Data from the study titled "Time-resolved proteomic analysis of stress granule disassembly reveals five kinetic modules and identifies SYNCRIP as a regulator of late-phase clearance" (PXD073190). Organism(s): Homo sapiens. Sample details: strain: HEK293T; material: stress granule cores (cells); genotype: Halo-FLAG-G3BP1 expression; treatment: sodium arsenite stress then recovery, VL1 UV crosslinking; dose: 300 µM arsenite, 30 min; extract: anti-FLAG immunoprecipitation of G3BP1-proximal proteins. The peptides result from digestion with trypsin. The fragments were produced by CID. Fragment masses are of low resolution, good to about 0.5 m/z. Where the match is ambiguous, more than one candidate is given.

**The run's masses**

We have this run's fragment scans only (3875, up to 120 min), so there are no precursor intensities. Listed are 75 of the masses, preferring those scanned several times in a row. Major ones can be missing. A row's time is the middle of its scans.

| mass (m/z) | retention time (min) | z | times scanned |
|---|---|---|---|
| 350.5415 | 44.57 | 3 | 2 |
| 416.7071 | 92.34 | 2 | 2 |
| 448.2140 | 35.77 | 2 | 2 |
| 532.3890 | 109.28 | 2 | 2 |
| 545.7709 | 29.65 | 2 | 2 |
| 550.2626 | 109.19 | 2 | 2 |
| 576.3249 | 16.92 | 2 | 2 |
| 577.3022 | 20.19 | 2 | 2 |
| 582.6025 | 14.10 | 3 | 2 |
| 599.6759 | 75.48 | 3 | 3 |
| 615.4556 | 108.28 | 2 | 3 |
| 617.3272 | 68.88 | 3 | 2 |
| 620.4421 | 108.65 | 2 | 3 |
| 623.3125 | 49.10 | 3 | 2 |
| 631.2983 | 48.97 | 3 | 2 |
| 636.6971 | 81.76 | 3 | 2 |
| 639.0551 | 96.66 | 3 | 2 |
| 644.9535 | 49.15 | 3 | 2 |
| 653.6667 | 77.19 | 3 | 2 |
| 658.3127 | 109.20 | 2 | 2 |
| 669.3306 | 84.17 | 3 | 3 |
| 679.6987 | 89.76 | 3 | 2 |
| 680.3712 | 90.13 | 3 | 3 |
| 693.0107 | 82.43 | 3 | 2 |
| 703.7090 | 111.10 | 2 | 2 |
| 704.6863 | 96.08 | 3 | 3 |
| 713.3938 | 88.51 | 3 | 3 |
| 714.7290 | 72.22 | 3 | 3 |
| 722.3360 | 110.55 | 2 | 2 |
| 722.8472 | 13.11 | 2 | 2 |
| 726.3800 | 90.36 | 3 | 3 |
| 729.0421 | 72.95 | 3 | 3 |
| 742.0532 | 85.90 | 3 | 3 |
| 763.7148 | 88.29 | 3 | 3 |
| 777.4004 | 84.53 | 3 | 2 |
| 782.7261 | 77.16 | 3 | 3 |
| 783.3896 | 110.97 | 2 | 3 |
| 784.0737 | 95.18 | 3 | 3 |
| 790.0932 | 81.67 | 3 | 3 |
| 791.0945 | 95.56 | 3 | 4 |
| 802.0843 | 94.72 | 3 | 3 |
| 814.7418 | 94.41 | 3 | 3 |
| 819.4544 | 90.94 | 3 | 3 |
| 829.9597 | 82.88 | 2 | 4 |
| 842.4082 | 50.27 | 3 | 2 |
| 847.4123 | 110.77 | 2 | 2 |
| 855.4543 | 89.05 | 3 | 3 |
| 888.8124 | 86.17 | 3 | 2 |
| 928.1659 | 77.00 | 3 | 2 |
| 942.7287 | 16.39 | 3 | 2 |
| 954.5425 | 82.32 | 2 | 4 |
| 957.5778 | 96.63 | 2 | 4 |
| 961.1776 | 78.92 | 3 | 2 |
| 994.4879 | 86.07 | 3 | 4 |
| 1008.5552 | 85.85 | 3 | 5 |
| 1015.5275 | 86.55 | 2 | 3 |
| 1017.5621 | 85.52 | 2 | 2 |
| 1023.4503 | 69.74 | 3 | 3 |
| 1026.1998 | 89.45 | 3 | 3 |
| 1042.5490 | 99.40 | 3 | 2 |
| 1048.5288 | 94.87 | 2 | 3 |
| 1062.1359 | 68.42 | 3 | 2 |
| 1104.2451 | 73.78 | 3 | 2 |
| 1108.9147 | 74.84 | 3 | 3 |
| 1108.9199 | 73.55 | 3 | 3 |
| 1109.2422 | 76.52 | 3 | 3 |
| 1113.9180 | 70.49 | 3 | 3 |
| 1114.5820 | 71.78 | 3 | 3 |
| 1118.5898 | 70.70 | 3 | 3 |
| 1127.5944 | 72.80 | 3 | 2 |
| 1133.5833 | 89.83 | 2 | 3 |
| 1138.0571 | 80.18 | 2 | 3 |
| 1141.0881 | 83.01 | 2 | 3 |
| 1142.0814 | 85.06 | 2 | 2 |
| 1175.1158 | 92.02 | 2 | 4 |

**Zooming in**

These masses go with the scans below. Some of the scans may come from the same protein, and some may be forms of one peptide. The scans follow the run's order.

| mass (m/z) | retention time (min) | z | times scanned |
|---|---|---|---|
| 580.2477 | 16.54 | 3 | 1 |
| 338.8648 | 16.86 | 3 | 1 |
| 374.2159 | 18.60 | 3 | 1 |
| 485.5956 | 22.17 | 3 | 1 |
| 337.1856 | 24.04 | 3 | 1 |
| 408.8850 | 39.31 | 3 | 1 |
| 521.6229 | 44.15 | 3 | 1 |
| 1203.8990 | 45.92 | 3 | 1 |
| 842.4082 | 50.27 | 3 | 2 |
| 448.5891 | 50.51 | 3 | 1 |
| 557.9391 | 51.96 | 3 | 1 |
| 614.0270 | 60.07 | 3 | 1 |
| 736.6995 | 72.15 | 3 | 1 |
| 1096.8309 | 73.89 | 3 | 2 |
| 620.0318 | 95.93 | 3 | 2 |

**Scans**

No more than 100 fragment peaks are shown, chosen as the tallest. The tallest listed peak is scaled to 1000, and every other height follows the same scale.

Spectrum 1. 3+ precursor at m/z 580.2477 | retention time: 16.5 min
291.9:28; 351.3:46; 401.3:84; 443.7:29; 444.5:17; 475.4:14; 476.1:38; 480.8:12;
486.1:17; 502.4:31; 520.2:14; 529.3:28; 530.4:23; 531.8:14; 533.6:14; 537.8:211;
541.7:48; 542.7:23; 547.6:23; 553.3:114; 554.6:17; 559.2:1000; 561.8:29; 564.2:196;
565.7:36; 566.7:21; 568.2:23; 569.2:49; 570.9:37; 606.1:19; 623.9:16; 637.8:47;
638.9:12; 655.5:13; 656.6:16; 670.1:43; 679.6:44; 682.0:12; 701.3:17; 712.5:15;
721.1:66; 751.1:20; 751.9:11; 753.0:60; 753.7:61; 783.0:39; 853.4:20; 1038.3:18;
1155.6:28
Identified fragments: y3 +PER = 401.3, y4 +Y = 564.2, y5++ +H = 351.3, y7++ +GQ = 443.7, y11++ = 679.6, y12++ +M(+15.99) = 753.0, y12+++ = 502.4, b5 = 568.2, b7 +RE = 853.4, b13++ = 783.0
Peptide call: SM(+15.99)M(+15.99)GEREGQHYPER (99%)

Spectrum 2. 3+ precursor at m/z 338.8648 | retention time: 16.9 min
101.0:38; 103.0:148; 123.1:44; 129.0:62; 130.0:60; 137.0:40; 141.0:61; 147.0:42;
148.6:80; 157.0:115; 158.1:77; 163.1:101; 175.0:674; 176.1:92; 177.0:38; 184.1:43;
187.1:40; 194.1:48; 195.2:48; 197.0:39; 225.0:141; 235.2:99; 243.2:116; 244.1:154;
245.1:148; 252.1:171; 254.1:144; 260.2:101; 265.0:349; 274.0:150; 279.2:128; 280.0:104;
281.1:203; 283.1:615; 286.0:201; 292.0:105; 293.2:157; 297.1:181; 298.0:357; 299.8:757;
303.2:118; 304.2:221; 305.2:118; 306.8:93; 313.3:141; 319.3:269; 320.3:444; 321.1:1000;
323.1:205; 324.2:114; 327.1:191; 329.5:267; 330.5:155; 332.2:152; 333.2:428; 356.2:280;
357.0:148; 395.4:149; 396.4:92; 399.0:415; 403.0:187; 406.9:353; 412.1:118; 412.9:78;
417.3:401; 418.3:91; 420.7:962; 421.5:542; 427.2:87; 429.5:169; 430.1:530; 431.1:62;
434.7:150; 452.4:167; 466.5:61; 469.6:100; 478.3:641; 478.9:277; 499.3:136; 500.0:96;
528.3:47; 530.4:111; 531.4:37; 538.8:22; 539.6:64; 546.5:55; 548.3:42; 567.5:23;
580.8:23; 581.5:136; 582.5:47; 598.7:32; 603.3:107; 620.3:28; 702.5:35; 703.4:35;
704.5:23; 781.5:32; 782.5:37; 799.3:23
Identified fragments: y1 +R = 175.0, y2 +E = 304.2, y3 +L = 417.3, y4 +E = 546.5, y4++ = 274.0, y5 +G = 603.3, y6 +V = 702.5, y7++ +R = 430.1, b2 +RR = 313.3, b4++ +VG = 235.2, b5++ +E = 299.8, b6++ +L = 356.2, b7++ +E = 420.7, a1 = 129.0, precursor-H2O+++ = 333.2, y3 isotope = 418.3
Peptide call: RRVGELER (99%)

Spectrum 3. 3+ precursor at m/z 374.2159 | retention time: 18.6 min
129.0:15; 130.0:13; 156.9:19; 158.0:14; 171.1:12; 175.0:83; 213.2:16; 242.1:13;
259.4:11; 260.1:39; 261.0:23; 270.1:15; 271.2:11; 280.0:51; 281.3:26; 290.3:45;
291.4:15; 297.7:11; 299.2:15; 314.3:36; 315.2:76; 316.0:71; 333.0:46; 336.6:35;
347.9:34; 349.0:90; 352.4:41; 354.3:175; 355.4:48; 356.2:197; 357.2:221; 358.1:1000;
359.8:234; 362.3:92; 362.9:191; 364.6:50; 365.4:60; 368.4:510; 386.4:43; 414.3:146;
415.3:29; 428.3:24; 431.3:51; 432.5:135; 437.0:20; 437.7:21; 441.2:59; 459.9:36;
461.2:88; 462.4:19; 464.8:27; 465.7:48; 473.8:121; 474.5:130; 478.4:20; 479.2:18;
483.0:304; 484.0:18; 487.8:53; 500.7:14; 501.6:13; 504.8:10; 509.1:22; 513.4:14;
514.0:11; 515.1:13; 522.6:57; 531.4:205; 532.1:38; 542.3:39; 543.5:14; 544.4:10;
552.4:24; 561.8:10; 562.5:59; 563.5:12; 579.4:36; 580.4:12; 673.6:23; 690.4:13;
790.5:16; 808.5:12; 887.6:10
Identified fragments: y1 +R = 175.0, y4 +TFR = 579.4, y4++ = 290.3, y5++ +Q = 354.3, y7++ +GV = 432.5, y8++ +T = 483.0, b3 +RTG = 315.2, b4 +V = 414.3, b5 +Q = 542.3, y3-NH3 = 461.2, b8++ or y8-H2O++ = 473.8, precursor-H2O+++ = 368.4, b4 isotope = 415.3, y3-NH3 isotope = 462.4, y4 isotope = 580.4
Peptide call: RTGVQTFRR (99%)

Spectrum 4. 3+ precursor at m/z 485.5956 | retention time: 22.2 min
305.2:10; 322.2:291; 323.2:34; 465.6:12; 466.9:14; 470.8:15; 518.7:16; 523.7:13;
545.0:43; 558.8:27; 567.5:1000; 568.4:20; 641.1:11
Identified fragments: no ion series assigned
Peptide call: unknown

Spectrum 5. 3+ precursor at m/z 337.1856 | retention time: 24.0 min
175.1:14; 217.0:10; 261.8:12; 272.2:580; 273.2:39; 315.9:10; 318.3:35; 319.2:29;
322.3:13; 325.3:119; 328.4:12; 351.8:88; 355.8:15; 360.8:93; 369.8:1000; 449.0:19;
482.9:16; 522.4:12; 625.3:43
Identified fragments: y2 +PR = 272.2, b7++ = 369.8, b7-H2O++ = 360.8
Peptide call: LAHISTDPR (70%); else something unlisted (30%)

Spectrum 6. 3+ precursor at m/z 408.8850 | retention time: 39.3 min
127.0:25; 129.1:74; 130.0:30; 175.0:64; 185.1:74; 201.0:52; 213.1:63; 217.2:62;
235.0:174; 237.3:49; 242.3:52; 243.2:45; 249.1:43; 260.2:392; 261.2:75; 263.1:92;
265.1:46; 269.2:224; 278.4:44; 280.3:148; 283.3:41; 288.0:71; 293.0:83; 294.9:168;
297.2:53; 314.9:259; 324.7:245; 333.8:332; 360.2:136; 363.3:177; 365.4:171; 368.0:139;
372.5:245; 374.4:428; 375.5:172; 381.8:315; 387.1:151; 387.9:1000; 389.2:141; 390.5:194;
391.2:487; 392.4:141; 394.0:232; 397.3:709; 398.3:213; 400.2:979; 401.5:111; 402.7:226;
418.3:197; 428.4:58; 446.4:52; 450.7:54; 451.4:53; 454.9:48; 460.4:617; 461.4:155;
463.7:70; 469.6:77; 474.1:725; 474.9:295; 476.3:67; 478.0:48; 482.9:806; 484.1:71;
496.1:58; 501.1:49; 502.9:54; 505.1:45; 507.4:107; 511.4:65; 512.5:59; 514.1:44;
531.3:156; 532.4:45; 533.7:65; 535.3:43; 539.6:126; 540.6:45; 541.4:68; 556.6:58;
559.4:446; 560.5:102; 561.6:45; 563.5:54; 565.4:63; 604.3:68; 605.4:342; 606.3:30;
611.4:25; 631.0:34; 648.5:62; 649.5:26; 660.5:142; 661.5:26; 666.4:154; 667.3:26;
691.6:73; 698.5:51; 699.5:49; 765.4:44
Identified fragments: y2 +LK = 260.2, y3 +E = 389.2, y4 +A = 460.4, y5 +V = 559.4, y5++ = 280.3, y6 +T = 660.5, y9++ +NRF = 539.6, y9+++ = 360.2, b3 +M(+15.99)NR = 418.3, b4 +F = 565.4, b5 +T = 666.4, b5++ = 333.8, b6 +V = 765.4, b3-H2O = 400.2, b5-H2O++ = 324.7, b6-H2O++ = 374.4, y4 isotope = 461.4, y5 isotope = 560.5, y6 isotope = 661.5, b5 isotope = 667.3
Peptide call: M(+15.99)NRFTVAELK (99%)

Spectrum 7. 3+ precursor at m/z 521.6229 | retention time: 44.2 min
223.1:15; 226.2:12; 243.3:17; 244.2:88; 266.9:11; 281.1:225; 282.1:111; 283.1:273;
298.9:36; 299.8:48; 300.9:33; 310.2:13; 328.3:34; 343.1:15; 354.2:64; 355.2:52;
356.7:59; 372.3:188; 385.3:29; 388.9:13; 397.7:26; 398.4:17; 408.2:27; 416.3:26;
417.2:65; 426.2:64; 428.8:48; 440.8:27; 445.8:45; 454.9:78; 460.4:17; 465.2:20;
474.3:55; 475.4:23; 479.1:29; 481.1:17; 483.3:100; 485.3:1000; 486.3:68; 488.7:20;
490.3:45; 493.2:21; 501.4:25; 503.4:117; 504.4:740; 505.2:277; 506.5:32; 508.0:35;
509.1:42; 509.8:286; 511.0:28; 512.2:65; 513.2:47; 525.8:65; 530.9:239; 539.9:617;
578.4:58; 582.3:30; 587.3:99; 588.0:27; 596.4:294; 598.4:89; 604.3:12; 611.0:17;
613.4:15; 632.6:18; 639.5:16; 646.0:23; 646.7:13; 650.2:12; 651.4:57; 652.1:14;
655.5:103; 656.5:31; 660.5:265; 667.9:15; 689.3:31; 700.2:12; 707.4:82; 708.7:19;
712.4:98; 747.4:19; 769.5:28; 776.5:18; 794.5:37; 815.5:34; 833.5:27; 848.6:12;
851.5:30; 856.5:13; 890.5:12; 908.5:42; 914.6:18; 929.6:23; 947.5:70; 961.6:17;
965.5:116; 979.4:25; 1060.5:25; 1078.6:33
Identified fragments: y4 = 485.3, b10-H2O++ or y9-H2O++ = 530.9, y9++ or b10++ = 539.9, y4 isotope = 486.3
Peptide call: EGLGKPQPRDRGPR (95%)

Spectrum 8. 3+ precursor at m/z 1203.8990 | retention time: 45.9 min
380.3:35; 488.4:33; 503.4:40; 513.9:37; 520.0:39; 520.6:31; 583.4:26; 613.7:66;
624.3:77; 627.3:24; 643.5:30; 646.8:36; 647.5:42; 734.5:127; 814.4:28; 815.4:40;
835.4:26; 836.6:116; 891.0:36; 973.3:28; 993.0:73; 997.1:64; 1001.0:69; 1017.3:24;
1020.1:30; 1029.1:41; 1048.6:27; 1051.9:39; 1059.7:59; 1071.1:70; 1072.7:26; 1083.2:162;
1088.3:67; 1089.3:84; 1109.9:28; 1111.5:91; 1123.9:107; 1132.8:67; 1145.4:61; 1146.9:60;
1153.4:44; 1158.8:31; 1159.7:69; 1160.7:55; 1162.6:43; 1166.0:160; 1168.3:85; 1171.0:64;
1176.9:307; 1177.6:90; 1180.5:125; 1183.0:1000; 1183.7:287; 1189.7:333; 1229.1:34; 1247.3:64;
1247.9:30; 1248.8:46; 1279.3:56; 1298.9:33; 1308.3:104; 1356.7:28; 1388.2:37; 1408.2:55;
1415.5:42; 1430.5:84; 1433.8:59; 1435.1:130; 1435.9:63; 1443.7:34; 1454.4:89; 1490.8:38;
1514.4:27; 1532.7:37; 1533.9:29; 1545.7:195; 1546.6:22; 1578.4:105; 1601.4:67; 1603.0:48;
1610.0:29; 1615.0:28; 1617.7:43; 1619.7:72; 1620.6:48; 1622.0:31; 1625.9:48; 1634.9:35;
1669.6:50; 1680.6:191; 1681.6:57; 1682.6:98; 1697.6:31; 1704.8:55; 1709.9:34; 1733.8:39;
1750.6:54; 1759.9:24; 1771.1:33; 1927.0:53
Identified fragments: y8 = 734.5, y9 +T = 835.4, y15 = 1433.8, y16 +V = 1532.7, y17 +S = 1619.7, y21++ = 1001.0, b10 = 1162.6, b15 = 1680.6, b26++ = 1388.2, b29++ +TTI = 1545.7, b31++ +SG = 1617.7, b10-NH3 = 1145.4, b20++ or y32-NH3+++ = 1089.3, b21-NH3++ or b21-H2O++ = 1123.9, y16 isotope = 1533.9, y17 isotope = 1620.6, b15 isotope = 1681.6
Peptide call: TLLEGEESRM(+15.99)SGEC(+71.04)APNVSVSVSTSHTTISGGGSR (80%); else something unlisted (20%)

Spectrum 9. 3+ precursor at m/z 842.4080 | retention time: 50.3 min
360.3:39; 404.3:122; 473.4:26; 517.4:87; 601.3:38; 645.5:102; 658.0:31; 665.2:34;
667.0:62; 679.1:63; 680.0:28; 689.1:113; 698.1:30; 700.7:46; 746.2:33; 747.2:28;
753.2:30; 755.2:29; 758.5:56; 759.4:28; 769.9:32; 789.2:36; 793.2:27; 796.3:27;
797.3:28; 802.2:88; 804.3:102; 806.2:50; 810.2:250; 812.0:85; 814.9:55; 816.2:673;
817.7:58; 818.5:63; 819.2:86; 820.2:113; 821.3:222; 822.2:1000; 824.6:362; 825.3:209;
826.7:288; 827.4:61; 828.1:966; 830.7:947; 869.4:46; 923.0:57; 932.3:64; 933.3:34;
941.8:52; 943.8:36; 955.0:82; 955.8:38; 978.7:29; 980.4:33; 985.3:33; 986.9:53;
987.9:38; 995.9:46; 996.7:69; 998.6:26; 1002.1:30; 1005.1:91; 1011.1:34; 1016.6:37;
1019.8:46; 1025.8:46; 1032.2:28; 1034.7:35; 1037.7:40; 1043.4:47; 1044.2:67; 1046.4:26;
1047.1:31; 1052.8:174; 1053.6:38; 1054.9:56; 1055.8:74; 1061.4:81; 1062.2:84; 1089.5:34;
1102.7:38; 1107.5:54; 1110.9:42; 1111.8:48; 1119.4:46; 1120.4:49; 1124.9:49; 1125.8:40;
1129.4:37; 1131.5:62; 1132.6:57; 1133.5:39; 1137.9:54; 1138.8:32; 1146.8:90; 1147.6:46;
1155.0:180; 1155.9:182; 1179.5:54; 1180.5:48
Identified fragments: y4 = 404.3, y5 +I = 517.4, y6 +Q = 645.5, y7 +L = 758.5, y9 +EE = 1016.6, y20++ = 1155.9, b10 = 1131.5, b14++ = 820.2, b17++ +ELQ = 1005.1, b18++ +I = 1061.4, y12-H2O++ = 689.1, y20-H2O++ = 1146.8, b18-H2O++ = 1052.8, y7 isotope = 759.4
Peptide call: SKAEAESLYQSKYEELQITAGR, carrying an aluminium ion in place of three protons (+23.958 Da) at an undetermined site (90%)

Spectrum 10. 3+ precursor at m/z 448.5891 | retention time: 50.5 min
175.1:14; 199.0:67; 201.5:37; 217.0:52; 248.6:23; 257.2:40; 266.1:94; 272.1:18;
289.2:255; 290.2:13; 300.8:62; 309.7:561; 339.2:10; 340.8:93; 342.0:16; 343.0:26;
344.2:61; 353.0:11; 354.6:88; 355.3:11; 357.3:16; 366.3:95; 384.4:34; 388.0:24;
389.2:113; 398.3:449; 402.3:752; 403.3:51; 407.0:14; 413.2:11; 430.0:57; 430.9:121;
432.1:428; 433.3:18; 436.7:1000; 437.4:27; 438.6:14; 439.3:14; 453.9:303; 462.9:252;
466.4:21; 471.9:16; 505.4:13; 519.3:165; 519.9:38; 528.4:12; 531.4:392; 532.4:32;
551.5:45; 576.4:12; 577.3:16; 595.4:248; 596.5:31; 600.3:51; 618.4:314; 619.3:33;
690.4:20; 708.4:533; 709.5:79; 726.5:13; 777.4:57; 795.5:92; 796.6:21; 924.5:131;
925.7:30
Identified fragments: y2 +NR = 289.2, y3 +L = 402.3, y4 +E = 531.4, y4++ = 266.1, y5 +S = 618.4, y5++ = 309.7, y6++ +I = 366.3, y7++ +E = 430.9, y9++ +KI = 551.5, y3-H2O = 384.4, y5-H2O = 600.3, y5-H2O++ = 300.8, b4-H2O = 466.4, b5-H2O = 595.4, b7-H2O = 795.5, b7-H2O++ = 398.3, b8-H2O = 924.5, b8-H2O++ = 462.9, b9-H2O++ = 519.3, y3 isotope = 403.3, y4 isotope = 532.4, b5-H2O isotope = 596.5, y5 isotope = 619.3, b7-H2O isotope = 796.6, b8-H2O isotope = 925.7
Peptide call: EIKIEISELNR (99%)

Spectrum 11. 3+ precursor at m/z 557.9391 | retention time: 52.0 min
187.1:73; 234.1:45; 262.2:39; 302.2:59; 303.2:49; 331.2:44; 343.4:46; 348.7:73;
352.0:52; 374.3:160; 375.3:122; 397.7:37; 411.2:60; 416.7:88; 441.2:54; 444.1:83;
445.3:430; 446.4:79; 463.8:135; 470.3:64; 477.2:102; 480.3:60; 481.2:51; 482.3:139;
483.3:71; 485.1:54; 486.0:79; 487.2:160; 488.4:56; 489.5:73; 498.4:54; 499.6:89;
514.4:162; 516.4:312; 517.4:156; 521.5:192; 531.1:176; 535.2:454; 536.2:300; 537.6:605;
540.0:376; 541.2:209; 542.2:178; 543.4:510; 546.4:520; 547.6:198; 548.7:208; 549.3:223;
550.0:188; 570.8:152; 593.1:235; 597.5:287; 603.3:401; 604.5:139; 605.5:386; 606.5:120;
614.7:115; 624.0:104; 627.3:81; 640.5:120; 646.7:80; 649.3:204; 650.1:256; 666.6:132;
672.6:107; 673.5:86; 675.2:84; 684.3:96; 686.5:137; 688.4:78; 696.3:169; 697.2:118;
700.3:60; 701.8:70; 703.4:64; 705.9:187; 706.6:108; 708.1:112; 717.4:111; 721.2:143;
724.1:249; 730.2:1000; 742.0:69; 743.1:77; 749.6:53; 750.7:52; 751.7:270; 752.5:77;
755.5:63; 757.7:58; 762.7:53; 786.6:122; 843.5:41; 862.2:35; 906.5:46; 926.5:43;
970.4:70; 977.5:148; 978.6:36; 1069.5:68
Identified fragments: y3 +AQR = 374.3, y4 +A = 445.3, y5 +A = 516.4, y6 +S = 603.3, y7++ +V = 352.0, y11++ = 593.1, y13++ +IL = 705.9, b2 +NF = 262.2, b5 +ILD(+23.96) = 627.3, b6 +Q = 755.5, b8 +TN = 970.4, b8++ = 486.0, b9 +V = 1069.5, b9++ = 535.2, b11++ +SA = 614.7, b14++ +AAQ = 749.6, y5-H2O = 498.4, b4-H2O = 470.3, b11-H2O++ = 605.5, a2 = 234.1, y4 isotope = 446.4, y6 isotope = 604.5
Peptide call: NFILDQTNVSAAAQR + an aluminium ion in place of three protons (+23.958 Da) (site open) (90%)

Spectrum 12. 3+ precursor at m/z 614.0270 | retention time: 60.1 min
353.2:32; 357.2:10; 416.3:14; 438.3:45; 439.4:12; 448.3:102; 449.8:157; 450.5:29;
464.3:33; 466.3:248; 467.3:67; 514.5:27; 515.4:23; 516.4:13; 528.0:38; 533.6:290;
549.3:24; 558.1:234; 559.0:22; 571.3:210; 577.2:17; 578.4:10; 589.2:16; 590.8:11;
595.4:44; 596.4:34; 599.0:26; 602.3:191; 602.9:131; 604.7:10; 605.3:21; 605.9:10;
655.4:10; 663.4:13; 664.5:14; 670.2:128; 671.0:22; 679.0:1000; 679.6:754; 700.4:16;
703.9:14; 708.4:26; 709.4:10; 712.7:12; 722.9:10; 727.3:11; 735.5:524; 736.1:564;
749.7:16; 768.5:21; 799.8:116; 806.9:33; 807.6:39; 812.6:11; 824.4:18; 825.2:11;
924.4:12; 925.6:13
Relative to scan 10, this peptide measures about 496.31 Da heavier. Moved by the same mass, divided by the ion's charge: scan 10's y4++ to 514.5 (y8++ here), y5++ to 558.1 (y9++ here), y7++ to 679.0 (y11++ here), y9++ to 799.8 (y13++ here).
Identified fragments: y7++ = 449.8, y8++ +E = 514.5, y9++ +S = 558.1, y11++ +EI = 679.0, y12++ +I = 735.5, y13++ +K = 799.8, y13+++ = 533.6, y14+++ +I = 571.3, y6-NH3 = 768.5, y11-H2O++ = 670.2, b3-H2O = 353.2, b4-H2O = 466.3, b5-H2O = 595.4, b6-H2O = 708.4, b6-H2O isotope = 709.4
Peptide call: EIKIEISELNRVIQR (99%)

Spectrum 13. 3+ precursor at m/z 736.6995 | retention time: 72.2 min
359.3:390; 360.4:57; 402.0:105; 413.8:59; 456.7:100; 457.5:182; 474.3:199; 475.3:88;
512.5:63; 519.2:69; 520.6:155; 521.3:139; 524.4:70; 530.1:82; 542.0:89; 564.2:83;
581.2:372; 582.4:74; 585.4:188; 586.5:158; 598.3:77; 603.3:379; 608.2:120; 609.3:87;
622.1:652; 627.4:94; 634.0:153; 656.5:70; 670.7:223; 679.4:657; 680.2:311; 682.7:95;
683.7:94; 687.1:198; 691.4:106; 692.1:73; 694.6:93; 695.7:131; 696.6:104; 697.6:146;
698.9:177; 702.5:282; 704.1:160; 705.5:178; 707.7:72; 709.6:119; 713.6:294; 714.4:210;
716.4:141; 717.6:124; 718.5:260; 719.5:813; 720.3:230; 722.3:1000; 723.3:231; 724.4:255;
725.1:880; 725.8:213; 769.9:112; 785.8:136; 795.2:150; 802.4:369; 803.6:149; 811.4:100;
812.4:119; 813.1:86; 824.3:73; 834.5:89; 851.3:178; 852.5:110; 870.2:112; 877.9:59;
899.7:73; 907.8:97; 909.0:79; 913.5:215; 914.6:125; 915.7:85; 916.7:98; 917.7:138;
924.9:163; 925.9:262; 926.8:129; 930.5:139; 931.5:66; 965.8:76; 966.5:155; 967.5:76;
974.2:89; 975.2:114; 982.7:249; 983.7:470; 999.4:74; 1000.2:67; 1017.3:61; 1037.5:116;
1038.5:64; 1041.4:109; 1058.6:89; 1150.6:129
Identified fragments: y3 +LAR = 359.3, y4 +D = 474.3, y5 +E = 603.3, y7 +AK = 802.4, y8 +Q = 930.5, y9 +Q = 1058.6, y11++ +AL = 622.1, y12++ +D = 679.4, y14++ +LE(+23.96) = 812.4, y15++ +D = 870.2, y17++ +LN = 983.7, b7 = 851.3, b8 +D = 966.5, b9 +A = 1037.5, b9++ = 519.2, b10 +L = 1150.6, b12++ +QQ = 704.1, b5 or y5-H2O = 585.4, y3 isotope = 360.4, b7 isotope = 852.5, y8 isotope = 931.5, b8 isotope = 967.5, b9 isotope = 1038.5
Peptide call: NKLNDLEDALQQAKEDLAR with an aluminium ion in place of three protons (+23.958 Da); the site is not settled (90%)

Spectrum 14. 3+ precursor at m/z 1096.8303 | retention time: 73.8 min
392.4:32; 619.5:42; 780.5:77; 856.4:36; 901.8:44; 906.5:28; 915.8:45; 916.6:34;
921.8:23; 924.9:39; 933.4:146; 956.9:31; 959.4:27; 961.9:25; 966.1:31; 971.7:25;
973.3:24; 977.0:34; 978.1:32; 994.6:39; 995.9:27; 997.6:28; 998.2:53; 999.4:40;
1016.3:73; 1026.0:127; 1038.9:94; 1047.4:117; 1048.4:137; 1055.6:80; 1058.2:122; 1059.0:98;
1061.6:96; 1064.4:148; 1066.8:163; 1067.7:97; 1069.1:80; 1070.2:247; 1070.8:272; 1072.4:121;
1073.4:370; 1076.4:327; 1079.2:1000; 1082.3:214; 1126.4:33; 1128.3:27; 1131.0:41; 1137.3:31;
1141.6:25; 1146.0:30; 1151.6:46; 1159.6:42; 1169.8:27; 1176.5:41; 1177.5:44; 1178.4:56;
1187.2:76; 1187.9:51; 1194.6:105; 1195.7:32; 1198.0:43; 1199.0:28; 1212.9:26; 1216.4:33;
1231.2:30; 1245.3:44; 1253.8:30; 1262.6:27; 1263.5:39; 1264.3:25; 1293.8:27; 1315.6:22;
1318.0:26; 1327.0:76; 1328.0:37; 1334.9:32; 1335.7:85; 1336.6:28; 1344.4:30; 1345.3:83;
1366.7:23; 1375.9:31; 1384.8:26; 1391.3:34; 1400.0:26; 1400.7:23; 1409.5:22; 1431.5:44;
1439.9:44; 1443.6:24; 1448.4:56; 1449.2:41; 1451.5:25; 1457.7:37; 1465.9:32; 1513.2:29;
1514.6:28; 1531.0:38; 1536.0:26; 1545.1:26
Identified fragments: y6 = 619.5, y9 +GQE = 933.4, y12 +SSS = 1194.6, y15++ +HEV = 780.5, y20++ = 1072.4, y22++ +TQ = 1187.2, y24++ +YE(+23.96) = 1345.3, b17++ = 1048.4, b23++ = 1335.7, y12-H2O = 1176.5, b17-H2O++ = 1038.9, y12 isotope = 1195.7
Peptide call: DIENQYETQITQIEHEVSSSGQEVQSSAK and an aluminium ion in place of three protons (+23.958 Da), position not fixed by the fragments (90%)

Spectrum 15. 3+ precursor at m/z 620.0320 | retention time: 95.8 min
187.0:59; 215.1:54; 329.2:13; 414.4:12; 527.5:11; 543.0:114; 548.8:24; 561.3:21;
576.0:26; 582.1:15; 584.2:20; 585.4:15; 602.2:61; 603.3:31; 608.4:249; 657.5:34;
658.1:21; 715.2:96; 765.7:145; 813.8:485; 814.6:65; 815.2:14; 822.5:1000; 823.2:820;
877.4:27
Identified fragments: y11++ = 657.5, y12++ +D = 715.2, y13++ +T = 765.7, y14++ +N = 822.5, y14+++ = 548.8, b2 +DV = 215.1, b3 +N = 329.2, a2 = 187.0, y14-H2O+++ or y14-NH3+++ = 543.0, y14-H2O++ or y14-NH3++ = 813.8
Peptide call: DVNTDFLLILLKGLQR (90%)

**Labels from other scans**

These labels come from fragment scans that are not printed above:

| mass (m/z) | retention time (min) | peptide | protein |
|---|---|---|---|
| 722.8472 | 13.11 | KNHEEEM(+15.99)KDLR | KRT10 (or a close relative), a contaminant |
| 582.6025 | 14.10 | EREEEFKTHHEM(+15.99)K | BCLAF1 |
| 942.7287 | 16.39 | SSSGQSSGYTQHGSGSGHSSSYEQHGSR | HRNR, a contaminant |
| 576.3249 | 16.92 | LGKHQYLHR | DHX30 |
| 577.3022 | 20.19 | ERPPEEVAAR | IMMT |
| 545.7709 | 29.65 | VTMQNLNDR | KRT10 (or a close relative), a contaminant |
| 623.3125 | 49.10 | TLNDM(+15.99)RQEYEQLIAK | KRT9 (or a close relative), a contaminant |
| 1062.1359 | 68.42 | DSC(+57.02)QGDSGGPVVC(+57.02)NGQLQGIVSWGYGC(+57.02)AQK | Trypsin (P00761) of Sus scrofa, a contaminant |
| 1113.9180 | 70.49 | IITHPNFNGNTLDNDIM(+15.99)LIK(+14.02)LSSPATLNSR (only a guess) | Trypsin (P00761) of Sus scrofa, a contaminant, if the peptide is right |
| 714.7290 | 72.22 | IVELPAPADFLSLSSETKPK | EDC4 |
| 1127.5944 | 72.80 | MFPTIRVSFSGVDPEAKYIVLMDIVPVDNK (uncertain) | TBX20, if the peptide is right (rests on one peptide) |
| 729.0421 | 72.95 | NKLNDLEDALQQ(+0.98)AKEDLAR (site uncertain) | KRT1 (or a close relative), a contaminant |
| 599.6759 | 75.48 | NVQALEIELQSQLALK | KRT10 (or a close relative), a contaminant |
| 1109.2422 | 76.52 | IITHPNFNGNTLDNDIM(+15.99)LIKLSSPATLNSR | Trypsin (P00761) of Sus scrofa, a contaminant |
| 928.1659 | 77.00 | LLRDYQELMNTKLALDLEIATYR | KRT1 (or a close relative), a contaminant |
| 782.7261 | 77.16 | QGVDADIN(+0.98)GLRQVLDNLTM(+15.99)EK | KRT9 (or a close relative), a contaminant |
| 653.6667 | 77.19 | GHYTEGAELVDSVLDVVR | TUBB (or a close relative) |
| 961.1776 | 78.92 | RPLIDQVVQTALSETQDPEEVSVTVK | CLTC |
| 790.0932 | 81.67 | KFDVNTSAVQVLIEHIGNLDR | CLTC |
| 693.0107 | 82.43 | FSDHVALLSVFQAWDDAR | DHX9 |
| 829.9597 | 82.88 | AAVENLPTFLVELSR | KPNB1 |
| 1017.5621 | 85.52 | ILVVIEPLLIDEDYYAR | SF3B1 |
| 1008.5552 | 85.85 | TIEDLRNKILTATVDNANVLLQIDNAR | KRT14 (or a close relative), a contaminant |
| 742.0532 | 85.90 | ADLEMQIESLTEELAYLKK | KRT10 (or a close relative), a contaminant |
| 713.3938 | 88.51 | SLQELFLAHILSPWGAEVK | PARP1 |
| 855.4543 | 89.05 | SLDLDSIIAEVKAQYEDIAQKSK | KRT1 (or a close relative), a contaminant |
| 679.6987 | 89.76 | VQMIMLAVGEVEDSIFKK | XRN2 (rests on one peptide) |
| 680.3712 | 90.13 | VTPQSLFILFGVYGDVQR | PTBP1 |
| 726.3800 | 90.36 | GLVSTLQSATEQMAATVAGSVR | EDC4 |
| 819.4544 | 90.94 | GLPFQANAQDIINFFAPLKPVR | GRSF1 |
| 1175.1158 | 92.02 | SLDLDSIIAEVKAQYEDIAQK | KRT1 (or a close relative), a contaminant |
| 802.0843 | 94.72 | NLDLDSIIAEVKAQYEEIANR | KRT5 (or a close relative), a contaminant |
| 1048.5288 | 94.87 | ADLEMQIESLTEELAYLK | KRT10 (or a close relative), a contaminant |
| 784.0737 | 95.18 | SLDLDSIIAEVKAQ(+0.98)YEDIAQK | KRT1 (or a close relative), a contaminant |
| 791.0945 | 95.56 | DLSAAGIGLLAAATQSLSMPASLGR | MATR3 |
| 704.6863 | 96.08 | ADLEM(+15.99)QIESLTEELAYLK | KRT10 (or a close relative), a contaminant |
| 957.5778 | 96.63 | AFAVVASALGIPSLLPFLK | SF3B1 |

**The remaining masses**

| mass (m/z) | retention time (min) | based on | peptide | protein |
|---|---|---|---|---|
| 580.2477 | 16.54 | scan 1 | SM(+15.99)M(+15.99)GEREGQHYPER | SAFB |
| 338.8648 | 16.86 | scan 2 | RRVGELER | GOLGA2 |
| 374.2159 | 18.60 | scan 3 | RTGVQTFRR | COPA |
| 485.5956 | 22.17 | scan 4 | unknown | - |
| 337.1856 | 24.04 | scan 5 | LAHISTDPR (uncertain) | DHX30, if the peptide is right |
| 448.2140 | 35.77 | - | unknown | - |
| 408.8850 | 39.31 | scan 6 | M(+15.99)NRFTVAELK | SF3B2 |
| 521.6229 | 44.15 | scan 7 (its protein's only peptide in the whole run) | EGLGKPQPRDRGPR | ZNF48 (rests on one peptide) |
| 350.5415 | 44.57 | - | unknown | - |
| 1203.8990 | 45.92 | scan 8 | TLLEGEESRM(+15.99)SGEC(+71.04)APNVSVSVSTSHTTISGGGSR (uncertain) | KRT1 (or a close relative), a contaminant, if the peptide is right |
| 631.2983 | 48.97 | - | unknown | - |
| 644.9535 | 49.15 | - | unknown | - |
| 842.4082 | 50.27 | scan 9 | SKAEAESLYQSKYEELQITAGR plus an aluminium ion in place of three protons (+23.958 Da), site not determined | KRT1 (or a close relative), a contaminant |
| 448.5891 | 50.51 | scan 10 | EIKIEISELNR | KRT2 (or a close relative), a contaminant |
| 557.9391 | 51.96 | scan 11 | NFILDQTNVSAAAQR + an aluminium ion in place of three protons (+23.958 Da) (site open) | HNRNPU |
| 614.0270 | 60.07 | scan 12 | EIKIEISELNRVIQR | KRT2 (or a close relative), a contaminant |
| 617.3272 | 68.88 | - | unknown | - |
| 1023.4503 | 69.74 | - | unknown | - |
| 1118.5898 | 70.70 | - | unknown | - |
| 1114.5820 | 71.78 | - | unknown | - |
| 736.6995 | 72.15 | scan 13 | NKLNDLEDALQQAKEDLAR + an aluminium ion in place of three protons (+23.958 Da) (site open) | KRT1 (or a close relative), a contaminant |
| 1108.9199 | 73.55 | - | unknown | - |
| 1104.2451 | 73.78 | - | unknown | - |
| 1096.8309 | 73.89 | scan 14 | DIENQYETQITQIEHEVSSSGQEVQSSAK with an aluminium ion in place of three protons (+23.958 Da); the site is not settled | KRT9 (or a close relative), a contaminant |
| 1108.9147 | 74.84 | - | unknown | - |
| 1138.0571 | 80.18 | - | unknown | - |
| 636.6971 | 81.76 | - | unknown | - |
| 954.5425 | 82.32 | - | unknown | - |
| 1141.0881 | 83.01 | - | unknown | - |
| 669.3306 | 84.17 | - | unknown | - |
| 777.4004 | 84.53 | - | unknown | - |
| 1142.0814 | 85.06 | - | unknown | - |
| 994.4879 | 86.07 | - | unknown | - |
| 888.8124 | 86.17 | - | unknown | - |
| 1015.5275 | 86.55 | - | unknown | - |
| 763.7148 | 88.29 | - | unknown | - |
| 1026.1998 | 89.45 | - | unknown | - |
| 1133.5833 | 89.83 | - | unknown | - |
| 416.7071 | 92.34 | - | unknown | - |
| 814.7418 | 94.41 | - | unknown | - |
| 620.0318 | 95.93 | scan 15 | DVNTDFLLILLKGLQR | DHX30 |
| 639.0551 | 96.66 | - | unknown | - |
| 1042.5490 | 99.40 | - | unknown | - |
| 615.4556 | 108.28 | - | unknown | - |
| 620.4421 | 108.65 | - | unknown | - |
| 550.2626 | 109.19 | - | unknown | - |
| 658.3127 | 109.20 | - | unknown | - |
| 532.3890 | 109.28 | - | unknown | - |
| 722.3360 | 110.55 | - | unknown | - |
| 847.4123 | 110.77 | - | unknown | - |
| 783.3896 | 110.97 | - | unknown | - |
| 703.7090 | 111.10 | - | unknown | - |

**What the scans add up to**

- Scans 9 and 13: 2 peptides of Keratin, type II cytoskeletal 1 (KRT1, P04264), a common contaminant. These scans cover residues 365-386 and 442-460 of its 644 residues. Scan 8 may belong here too.
- Scans 10 and 12: 2 peptides of Keratin, type II cytoskeletal 2 epidermal (KRT2, P35908), a common contaminant. These scans cover residues 391-405 of its 639 residues.